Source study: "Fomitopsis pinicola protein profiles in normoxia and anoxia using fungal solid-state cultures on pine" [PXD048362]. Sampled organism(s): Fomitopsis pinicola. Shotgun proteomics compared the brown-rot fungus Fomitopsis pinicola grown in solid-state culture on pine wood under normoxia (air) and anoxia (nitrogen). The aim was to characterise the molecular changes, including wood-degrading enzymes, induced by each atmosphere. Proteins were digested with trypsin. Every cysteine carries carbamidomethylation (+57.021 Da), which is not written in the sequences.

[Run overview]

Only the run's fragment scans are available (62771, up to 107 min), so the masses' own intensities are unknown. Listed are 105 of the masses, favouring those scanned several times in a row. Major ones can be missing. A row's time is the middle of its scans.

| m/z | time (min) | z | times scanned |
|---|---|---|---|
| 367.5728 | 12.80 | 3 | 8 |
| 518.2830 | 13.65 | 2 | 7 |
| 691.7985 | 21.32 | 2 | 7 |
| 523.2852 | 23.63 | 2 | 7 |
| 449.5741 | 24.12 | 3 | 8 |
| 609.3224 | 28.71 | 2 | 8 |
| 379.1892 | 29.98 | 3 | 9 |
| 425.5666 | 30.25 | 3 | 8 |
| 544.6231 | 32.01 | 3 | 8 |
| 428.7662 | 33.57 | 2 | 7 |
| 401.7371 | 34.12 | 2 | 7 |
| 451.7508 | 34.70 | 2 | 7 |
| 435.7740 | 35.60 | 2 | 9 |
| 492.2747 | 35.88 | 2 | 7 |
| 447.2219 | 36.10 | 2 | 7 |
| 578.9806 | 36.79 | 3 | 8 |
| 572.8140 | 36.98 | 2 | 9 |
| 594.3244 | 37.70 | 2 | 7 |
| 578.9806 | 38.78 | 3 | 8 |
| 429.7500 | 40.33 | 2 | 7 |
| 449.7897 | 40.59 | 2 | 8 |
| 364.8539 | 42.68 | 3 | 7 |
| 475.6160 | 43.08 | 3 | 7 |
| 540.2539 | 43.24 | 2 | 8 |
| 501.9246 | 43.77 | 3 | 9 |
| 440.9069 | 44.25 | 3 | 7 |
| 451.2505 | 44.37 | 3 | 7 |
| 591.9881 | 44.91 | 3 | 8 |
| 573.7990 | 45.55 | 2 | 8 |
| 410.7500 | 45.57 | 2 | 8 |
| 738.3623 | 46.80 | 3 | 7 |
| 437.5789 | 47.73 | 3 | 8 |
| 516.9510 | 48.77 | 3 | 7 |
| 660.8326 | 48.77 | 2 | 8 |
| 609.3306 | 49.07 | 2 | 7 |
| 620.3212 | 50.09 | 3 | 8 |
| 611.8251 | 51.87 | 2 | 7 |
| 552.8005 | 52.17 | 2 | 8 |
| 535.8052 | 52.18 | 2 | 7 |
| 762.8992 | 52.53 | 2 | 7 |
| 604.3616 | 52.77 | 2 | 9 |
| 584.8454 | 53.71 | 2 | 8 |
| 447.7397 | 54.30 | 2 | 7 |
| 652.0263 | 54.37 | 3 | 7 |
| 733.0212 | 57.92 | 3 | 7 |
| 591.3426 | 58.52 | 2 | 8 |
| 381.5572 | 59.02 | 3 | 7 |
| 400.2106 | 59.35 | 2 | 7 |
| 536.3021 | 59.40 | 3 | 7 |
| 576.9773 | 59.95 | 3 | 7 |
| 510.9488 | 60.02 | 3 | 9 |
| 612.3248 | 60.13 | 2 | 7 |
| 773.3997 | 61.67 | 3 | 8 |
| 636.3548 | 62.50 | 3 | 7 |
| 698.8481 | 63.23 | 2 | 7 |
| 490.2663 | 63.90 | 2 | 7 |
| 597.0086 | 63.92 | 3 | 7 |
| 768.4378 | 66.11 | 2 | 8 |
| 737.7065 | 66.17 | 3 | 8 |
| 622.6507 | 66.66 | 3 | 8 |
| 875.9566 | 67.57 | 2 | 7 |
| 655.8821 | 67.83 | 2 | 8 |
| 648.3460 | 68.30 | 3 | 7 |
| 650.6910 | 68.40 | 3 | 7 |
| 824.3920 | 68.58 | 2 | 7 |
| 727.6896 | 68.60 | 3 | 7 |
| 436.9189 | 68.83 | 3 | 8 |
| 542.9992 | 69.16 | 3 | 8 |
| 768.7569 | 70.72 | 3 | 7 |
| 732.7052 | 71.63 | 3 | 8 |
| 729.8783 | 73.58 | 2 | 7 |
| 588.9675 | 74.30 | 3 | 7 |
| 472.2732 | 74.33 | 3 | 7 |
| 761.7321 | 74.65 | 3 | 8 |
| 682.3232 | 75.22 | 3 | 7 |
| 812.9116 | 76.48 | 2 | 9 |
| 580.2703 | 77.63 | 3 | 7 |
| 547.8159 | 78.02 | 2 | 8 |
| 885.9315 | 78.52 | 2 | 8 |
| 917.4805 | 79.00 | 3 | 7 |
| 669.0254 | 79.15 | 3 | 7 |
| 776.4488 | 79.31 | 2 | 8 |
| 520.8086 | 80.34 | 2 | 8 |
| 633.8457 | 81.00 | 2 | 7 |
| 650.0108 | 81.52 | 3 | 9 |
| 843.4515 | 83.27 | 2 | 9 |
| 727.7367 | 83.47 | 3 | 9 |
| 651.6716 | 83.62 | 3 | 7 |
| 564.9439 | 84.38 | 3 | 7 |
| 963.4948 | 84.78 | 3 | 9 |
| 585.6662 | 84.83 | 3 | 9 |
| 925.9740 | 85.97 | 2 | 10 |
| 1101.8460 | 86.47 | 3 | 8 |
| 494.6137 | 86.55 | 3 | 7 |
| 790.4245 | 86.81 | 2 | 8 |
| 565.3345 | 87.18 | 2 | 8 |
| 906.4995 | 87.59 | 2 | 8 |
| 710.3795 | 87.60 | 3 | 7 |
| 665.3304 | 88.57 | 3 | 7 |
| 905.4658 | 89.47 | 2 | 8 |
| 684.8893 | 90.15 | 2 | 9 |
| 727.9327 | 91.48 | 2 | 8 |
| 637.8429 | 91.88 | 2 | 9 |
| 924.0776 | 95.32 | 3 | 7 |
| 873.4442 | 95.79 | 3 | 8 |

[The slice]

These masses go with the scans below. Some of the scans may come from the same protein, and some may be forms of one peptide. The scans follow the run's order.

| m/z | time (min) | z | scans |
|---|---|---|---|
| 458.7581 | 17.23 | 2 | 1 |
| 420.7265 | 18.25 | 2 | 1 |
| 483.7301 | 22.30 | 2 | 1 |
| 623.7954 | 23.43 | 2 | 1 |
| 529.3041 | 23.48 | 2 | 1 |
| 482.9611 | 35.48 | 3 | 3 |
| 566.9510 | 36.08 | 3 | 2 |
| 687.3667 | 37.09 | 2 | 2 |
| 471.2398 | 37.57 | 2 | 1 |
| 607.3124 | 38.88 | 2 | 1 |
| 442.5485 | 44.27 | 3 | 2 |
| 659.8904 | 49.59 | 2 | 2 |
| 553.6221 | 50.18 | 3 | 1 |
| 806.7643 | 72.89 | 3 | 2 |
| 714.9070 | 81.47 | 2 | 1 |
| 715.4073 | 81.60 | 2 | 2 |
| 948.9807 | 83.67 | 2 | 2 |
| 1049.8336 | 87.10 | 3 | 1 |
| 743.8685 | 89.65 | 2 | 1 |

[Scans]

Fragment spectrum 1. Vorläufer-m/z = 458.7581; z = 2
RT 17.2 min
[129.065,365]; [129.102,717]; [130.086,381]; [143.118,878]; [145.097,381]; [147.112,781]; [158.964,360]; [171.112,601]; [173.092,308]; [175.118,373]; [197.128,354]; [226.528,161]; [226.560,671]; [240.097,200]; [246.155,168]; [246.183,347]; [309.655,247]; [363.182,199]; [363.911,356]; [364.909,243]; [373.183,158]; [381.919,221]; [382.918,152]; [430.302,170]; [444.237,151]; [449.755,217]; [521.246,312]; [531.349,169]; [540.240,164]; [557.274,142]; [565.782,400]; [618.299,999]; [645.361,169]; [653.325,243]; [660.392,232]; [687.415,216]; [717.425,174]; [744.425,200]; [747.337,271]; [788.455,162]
Top candidate: QQETALVK [confident]
Peaks accounted for:
- y1, 147.112
- y1-H2O, 129.102
- y1-NH3, 130.086
- y2, 246.183
- b6-H2O, 653.325
- y6, 660.392
- parent-H2O++, 449.755
- b2-NH3, 240.097
- y4, 430.302
- y5, 531.349
- b5-H2O, 540.240
- y7, 788.455

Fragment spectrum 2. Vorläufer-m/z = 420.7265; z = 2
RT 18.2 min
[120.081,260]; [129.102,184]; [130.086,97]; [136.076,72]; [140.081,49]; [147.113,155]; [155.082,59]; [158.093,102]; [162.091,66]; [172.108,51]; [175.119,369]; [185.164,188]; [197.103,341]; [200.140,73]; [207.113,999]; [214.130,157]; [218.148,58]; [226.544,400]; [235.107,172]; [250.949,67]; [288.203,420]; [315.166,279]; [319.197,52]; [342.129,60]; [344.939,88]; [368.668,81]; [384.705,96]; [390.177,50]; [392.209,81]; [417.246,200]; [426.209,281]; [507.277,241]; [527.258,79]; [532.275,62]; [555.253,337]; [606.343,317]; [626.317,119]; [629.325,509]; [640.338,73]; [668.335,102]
Top candidate: SFVSTTAK [confident]
Peaks accounted for:
- a2, 207.113
- y6, 606.343
- imm(F), 120.081
- y5, 507.277
- y1-H2O, 129.102
- b2, 235.107
- y1, 147.113
- y1-NH3, 130.086
- y2-H2O, 200.140
- y2, 218.148
- y3, 319.197

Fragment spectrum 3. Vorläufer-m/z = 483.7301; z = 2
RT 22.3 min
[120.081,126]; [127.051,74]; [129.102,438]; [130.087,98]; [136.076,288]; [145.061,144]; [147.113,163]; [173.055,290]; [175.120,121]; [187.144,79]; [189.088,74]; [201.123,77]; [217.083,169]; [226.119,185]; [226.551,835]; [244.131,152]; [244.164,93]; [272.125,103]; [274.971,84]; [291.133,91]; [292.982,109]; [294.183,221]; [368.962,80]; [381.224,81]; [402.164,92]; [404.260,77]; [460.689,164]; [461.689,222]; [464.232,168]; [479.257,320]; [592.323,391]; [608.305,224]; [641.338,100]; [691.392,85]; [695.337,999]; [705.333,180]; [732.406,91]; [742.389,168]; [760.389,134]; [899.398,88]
Top candidate: DGVSEGQFK [confident]
Peaks accounted for:
- y6, 695.337
- y1-H2O, 129.102
- y4, 479.257
- b2, 173.055
- y5, 608.305
- y2, 294.183
- y1, 147.113
- a3, 244.131
- a2, 145.061
- imm(F), 120.081
- b3, 272.125
- y1-NH3, 130.087
- SEGQ internal, 402.164

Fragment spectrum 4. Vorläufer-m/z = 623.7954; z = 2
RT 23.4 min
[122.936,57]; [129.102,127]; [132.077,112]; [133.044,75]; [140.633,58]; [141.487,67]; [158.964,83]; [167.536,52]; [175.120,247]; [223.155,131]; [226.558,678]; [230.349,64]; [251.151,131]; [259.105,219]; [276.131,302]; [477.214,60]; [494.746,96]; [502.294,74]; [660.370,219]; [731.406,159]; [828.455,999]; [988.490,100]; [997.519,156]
Top candidate: SGNCPAGTIVDR [confident]
Peaks accounted for:
- y8, 828.455
- y1, 175.120
- y6, 660.370
- b3, 259.105
- y7, 731.406
- y9, 988.490
- y9++, 494.746
- imm(C(cam)), 133.044
- y4, 502.294

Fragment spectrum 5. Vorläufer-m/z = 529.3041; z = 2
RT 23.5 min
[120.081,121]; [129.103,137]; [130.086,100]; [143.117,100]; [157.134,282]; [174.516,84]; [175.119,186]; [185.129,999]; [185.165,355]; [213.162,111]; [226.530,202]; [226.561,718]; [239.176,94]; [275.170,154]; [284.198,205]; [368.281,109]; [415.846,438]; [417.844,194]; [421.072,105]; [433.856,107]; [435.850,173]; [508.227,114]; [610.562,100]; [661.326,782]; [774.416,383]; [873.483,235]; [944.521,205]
Top candidate: IAVIGNQSAGK [confident]
Peaks accounted for:
- b2, 185.129
- y7, 661.326
- y8, 774.416
- VI-CO internal, 185.165
- a2, 157.134
- y9, 873.483
- b3, 284.198
- y10, 944.521
- y3, 275.170
- y1-H2O, 129.103
- VI internal, 213.162
- y1-NH3, 130.086

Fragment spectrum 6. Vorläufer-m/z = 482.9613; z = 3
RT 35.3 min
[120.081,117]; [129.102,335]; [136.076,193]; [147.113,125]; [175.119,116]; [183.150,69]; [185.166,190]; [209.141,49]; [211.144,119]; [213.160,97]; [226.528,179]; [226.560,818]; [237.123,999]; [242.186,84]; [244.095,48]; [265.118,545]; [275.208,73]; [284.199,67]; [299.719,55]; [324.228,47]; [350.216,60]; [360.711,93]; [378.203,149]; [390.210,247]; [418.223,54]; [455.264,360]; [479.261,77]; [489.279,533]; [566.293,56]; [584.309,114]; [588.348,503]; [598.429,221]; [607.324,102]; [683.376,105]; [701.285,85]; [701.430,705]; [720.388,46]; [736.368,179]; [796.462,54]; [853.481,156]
Top candidate: HVIEQELPLIKK [probable]
Peaks accounted for:
- y1-H2O, 129.102
- y5, 598.429
- b6, 736.368
- y1, 147.113
- b5, 607.324
- b4, 479.261
- y2, 275.208
- b3, 350.216
- y5++, 299.719
- a2, 209.141
Looks chimeric with: LGLVEPPNK [z=2] - b3 284.199, y4 455.264, y5 584.309, y6 683.376, y7 796.462, y8 853.481

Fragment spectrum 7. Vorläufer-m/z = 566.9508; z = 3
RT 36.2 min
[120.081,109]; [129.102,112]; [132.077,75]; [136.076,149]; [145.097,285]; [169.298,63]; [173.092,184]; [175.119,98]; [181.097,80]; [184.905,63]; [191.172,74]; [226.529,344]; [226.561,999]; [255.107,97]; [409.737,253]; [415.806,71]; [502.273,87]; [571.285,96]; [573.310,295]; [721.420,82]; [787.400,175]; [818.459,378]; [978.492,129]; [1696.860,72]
Top candidate: TAANSIYCPPHLQAR [probable]
Peaks accounted for:
- y7, 818.459
- a2, 145.097
- y7++, 409.737
- b2, 173.092
- imm(Y), 136.076
- y8, 978.492
- y1, 175.119
- y9++, 571.285
- y6, 721.420

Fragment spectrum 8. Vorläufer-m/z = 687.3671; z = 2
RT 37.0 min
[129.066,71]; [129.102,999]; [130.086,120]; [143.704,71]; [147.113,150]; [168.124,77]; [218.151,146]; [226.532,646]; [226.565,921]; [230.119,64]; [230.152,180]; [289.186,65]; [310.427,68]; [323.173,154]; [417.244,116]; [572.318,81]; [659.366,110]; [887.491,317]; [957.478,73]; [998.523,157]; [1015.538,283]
Top candidate: [Acetyl]-STKQDLLEQAAK [confident]
Peaks accounted for:
- y1-H2O, 129.102
- y8, 887.491
- y9, 1015.538
- y9-NH3, 998.523
- y1, 147.113
- y2, 218.151
- y1-NH3, 130.086
- y4, 417.244
- y6, 659.366
- y10++, 572.318
- b8, 957.478
- y3, 289.186

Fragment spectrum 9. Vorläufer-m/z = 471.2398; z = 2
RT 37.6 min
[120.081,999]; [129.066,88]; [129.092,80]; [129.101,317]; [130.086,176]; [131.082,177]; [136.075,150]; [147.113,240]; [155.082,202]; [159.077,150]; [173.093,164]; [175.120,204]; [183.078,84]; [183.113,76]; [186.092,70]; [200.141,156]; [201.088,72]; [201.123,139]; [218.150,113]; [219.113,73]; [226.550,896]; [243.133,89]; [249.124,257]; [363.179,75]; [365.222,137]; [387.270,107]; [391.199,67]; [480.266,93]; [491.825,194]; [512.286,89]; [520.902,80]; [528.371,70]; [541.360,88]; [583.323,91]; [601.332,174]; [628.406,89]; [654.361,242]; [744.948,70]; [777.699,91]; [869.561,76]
Top candidate: ASEAAFFAK [confident]
Peaks accounted for:
- imm(F), 120.081
- y1-H2O, 129.101
- y6, 654.361
- y1, 147.113
- a2, 131.082
- y1-NH3, 130.086
- y2-H2O, 200.141
- b2, 159.077
- y2-NH3, 201.123
- y3, 365.222
- y2, 218.150
- y5, 583.323
- y4, 512.286

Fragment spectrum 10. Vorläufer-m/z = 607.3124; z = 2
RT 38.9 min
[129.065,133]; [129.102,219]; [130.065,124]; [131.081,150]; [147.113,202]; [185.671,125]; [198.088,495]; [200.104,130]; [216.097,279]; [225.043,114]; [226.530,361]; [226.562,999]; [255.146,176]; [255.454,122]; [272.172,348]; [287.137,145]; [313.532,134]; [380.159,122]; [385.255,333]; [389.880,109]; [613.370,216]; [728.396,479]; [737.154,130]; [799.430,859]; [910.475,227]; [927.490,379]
Top candidate: ASGAQADLDLPR [confident]
Peaks accounted for:
- y7, 799.430
- b3-H2O, 198.088
- y6, 728.396
- y8, 927.490
- y2, 272.172
- y3, 385.255
- b3, 216.097
- y8-NH3, 910.475
- y5, 613.370
- y2-NH3, 255.146
- a2, 131.081
- b4, 287.137
- GA internal, 129.065
- AQ internal, 200.104

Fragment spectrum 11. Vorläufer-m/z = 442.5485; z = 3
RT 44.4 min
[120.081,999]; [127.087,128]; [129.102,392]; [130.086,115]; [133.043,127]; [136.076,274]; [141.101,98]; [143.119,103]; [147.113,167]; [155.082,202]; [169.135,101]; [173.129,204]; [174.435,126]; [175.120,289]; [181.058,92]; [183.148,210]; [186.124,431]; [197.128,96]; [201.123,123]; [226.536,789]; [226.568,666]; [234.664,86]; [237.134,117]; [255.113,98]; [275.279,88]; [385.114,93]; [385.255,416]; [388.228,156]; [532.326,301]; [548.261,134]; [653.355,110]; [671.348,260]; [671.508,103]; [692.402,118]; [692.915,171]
Top candidate: none found

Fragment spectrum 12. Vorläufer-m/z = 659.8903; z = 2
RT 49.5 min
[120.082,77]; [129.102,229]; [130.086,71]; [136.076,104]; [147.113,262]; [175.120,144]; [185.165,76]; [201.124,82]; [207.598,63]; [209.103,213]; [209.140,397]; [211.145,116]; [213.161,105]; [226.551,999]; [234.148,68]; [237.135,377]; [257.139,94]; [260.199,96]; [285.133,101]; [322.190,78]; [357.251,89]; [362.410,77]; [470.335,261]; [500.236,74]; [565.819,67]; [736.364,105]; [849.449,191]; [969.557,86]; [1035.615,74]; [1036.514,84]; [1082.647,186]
Compared with scan 6, this peptide measures about 128.10 Da lighter. The peaks in common include scan 6's b6 and y1. Shifted by that mass: scan 6's y5 to 470.335 (y4 here).
Top candidate: HVIEQELPLIK [confident]
Peaks accounted for:
- a2, 209.140
- b2, 237.135
- y1, 147.113
- y4, 470.335
- y1-H2O, 129.102
- b7, 849.449
- y9, 1082.647
- LP internal, 211.145
- b6, 736.364
- VI internal, 213.161
- y2, 260.199
- y8, 969.557
- VI-CO internal, 185.165
- IEQE internal, 500.236
- y1-NH3, 130.086

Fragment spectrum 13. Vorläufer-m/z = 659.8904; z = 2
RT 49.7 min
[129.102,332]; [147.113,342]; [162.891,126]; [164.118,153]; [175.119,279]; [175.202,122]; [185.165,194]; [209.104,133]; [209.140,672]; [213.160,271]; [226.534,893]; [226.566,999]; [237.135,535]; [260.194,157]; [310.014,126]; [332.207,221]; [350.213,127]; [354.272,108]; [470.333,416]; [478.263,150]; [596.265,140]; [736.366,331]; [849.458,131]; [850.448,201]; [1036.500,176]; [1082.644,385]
Same precursor as scan 12 and at about the same time. The peaks in common include scan 12's b2, b6, b7, y1, y2, y4 and y9.
Top candidate: HVIEQELPLIK [confident]
Peaks accounted for:
- a2, 209.140
- b2, 237.135
- y4, 470.333
- y9, 1082.644
- y1, 147.113
- y1-H2O, 129.102
- b6, 736.366
- VI internal, 213.160
- b3-H2O, 332.207
- VI-CO internal, 185.165
- y2, 260.194
- b7, 849.458
- b3, 350.213

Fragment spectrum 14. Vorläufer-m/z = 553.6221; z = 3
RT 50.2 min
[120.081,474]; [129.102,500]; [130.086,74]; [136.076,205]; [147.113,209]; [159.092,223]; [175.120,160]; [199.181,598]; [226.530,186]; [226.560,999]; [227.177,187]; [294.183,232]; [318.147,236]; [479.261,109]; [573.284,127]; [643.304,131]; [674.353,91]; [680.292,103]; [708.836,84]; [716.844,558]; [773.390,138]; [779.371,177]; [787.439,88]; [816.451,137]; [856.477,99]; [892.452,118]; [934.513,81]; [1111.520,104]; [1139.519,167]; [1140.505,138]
Relative to scan 3, this peptide measures about 692.40 Da heavier. Shared peaks include that scan's y1, y2 and y4.
Top candidate: IIFYRDGVSEGQFK [probable]
Peaks accounted for:
- a2, 199.181
- y12++, 716.844
- y1-H2O, 129.102
- imm(F), 120.081
- y2, 294.183
- y1, 147.113
- imm(Y), 136.076
- b2, 227.177
- y13++, 773.390
- y11++, 643.304
- y4, 479.261
- y1-NH3, 130.086

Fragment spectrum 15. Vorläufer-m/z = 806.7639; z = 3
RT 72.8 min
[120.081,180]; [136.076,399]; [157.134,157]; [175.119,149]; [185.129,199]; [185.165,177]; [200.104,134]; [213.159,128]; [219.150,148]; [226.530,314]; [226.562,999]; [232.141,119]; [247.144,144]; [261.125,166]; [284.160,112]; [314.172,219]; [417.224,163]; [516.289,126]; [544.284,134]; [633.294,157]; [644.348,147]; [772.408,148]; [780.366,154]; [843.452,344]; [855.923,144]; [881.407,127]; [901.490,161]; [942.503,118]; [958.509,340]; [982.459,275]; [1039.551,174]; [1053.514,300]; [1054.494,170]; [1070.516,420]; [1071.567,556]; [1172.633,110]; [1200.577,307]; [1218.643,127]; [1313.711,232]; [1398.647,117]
Top candidate: IVEPYRVVEVEYVAQQVGQGR [confident]
Peaks accounted for:
- imm(Y), 136.076
- y8, 843.452
- b11, 1313.711
- a2, 185.165
- y4, 417.224
- y1, 175.119
- y7, 772.408
- y6, 644.348
- b2, 213.159
- y5, 516.289
- y2, 232.141
- y9, 942.503
Looks chimeric with: ALEVFATTFGGSAEGR [z=2] - b2 185.129, b3 314.172, y7 633.294, y8 780.366, y9 881.407, y10 982.459

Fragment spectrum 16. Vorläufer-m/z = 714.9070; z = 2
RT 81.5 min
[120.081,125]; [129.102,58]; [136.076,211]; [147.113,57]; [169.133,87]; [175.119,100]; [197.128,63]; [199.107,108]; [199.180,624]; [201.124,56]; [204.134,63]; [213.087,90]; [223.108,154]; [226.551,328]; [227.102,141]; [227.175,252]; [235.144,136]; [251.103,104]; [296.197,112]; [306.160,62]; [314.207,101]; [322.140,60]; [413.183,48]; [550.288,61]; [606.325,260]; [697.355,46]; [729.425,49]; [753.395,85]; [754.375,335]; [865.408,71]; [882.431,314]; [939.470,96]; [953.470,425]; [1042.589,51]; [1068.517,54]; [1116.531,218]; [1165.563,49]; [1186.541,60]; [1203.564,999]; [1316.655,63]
Top candidate: SSLVEAISGITVPR [possible]
Peaks accounted for:
- y1, 175.119
- y10, 1042.589
- y7, 729.425
Looks chimeric with: IISYAQGFMLMR [z=2] - b2 227.175, y2 306.160, b3 314.207, y4 550.288, y5 697.355, y6 754.375, y7 882.431, y8 953.470, y9 1116.531, y10 1203.564, y11 1316.655

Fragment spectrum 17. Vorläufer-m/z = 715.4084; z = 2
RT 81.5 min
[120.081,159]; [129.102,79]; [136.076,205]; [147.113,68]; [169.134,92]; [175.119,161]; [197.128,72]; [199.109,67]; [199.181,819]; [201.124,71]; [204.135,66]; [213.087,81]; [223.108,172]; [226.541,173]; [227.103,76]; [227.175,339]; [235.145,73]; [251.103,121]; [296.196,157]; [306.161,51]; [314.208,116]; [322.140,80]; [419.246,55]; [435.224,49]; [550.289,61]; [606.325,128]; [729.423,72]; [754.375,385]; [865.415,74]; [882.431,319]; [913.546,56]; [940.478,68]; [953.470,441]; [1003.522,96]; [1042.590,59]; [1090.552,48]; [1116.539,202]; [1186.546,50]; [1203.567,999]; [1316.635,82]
Top candidate: LLLSPQVEEVFR [likely]
Peaks accounted for:
- a2, 199.181
- b2, 227.175
- y1, 175.119
- imm(F), 120.081
- LLS-H2O internal, 296.196
- LLS internal, 314.208
- y8, 1003.522
- y9, 1090.552

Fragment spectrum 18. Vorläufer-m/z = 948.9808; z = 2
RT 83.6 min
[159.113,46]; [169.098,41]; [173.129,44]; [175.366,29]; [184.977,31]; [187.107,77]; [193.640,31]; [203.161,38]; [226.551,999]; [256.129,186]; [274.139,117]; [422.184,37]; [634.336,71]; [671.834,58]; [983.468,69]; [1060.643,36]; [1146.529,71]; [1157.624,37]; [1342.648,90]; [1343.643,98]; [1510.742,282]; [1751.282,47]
Top candidate: SVSIPAPVYYADIVCSR [confident]
Peaks accounted for:
- y13, 1510.742
- b3-H2O, 256.129
- b3, 274.139
- y11 isotope, 1343.643
- y11, 1342.648
- b2, 187.107
- y5, 634.336
- y9, 1146.529
- y8, 983.468
- y11++, 671.834
- a2, 159.113
- b2-H2O, 169.098
- y3, 422.184

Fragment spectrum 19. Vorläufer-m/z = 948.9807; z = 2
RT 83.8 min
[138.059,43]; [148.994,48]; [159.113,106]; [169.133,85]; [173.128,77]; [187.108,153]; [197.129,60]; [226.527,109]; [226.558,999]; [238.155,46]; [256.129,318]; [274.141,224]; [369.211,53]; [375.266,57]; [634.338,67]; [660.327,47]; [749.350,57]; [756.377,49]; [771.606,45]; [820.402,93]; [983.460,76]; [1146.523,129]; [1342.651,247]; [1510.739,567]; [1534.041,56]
The same precursor as scan 18 and at about the same time. The peaks in common include that scan's b2, b3, y5, y8, y9, y11 and y13.
Top candidate: SVSIPAPVYYADIVCSR [confident]
Peaks accounted for:
- y13, 1510.739
- b3-H2O, 256.129
- y11, 1342.651
- b3, 274.141
- b2, 187.108
- y9, 1146.523
- a2, 159.113
- y7, 820.402
- PV-CO internal, 169.133
- y8, 983.460
- y5, 634.338
- PV internal, 197.129
- b4-H2O, 369.211

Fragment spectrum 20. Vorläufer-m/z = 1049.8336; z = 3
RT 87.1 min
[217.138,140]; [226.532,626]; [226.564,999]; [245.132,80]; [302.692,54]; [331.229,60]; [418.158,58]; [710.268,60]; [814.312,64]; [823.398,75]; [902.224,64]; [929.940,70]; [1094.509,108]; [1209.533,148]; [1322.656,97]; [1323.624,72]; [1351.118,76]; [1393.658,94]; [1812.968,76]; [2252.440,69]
Top candidate: MLTTFDGSDDAKPVYLAIDGDVYDVSPSR [possible]
Peaks accounted for:
- y11, 1209.533
- a2, 217.138
- y10, 1094.509
- y13, 1393.658
- b2, 245.132
- y25++, 1351.118
- y7, 823.398

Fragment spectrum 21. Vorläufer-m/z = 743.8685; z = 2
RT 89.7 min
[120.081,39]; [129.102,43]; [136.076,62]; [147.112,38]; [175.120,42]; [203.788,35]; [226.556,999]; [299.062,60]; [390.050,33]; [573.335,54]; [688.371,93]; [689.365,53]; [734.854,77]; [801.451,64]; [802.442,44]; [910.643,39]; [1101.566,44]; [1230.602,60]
Top candidate: QQENWLDVLEGR [confident]
Peaks accounted for:
- y6, 688.371
- parent-H2O++, 734.854
- y7, 801.451
- y10, 1230.602
- y5, 573.335
- y9, 1101.566
- y1, 175.120

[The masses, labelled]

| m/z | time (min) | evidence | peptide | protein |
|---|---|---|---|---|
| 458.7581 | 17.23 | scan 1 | QQETALVK | PCI domain-containing protein (S8FKV7) |
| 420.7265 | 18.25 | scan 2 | SFVSTTAK | PCI domain-containing protein (S8FKV7) |
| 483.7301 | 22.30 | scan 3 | DGVSEGQFK | Argonaute-like protein (S8FRA0) |
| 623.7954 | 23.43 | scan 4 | SGNCPAGTIVDR | Argonaute-like protein (S8FRA0) |
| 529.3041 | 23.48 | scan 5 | IAVIGNQSAGK | GED domain-containing protein (S8ENW9) |
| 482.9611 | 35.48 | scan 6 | HVIEQELPLIKK | Argonaute-like protein (S8FRA0) |
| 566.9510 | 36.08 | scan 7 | TAANSIYCPPHLQAR | PCI domain-containing protein (S8FKV7) |
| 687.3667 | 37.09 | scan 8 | [Acetyl]-STKQDLLEQAAK | PCI domain-containing protein (S8FKV7) |
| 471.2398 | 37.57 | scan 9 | ASEAAFFAK | GED domain-containing protein (S8ENW9) |
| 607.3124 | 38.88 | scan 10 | ASGAQADLDLPR | GED domain-containing protein (S8ENW9) |
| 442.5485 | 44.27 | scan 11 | unassigned | - |
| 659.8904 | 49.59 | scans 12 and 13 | HVIEQELPLIK | Argonaute-like protein (S8FRA0) |
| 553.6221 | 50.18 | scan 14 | IIFYRDGVSEGQFK | Argonaute-like protein (S8FRA0) |
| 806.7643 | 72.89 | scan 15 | IVEPYRVVEVEYVAQQVGQGR | PCI domain-containing protein (S8FKV7) |
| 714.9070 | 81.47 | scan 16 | SSLVEAISGITVPR (only a guess) | GED domain-containing protein (S8ENW9), if the peptide is right |
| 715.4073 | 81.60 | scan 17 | LLLSPQVEEVFR (uncertain) | BRO domain-containing protein 1 (S8EG37), if the peptide is right |
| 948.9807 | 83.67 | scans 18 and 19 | SVSIPAPVYYADIVCSR | Argonaute-like protein (S8FRA0) |
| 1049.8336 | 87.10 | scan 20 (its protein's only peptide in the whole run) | MLTTFDGSDDAKPVYLAIDGDVYDVSPSR (uncertain) | Cytochrome b5 heme-binding domain-containing protein (S8EEZ8), if the peptide is right (rests on one peptide) |
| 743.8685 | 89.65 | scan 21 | QQENWLDVLEGR | GED domain-containing protein (S8ENW9) |

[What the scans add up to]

- Scans 1, 2, 7, 8 and 15: 5 peptides of PCI domain-containing protein (FOMPIDRAFT_1024375, S8FKV7, Fomitopsis schrenkii). These scans cover residues 2-13, 46-53, 76-83, 196-210 and 339-359 of its 423 residues.
- Scans 3, 4, 6, 12, 13, 14, 18 and 19: 6 peptides of Argonaute-like protein (FOMPIDRAFT_1058570, S8FRA0, Fomitopsis schrenkii). These scans cover residues 719-744, 777-788 and 846-862 of its 913 residues.
- Scans 5, 9, 10 and 21: 4 peptides of GED domain-containing protein (FOMPIDRAFT_1034335, S8ENW9, Fomitopsis schrenkii). These scans cover residues 33-55, 264-275 and 307-315 of its 879 residues. Scan 16 may belong here too.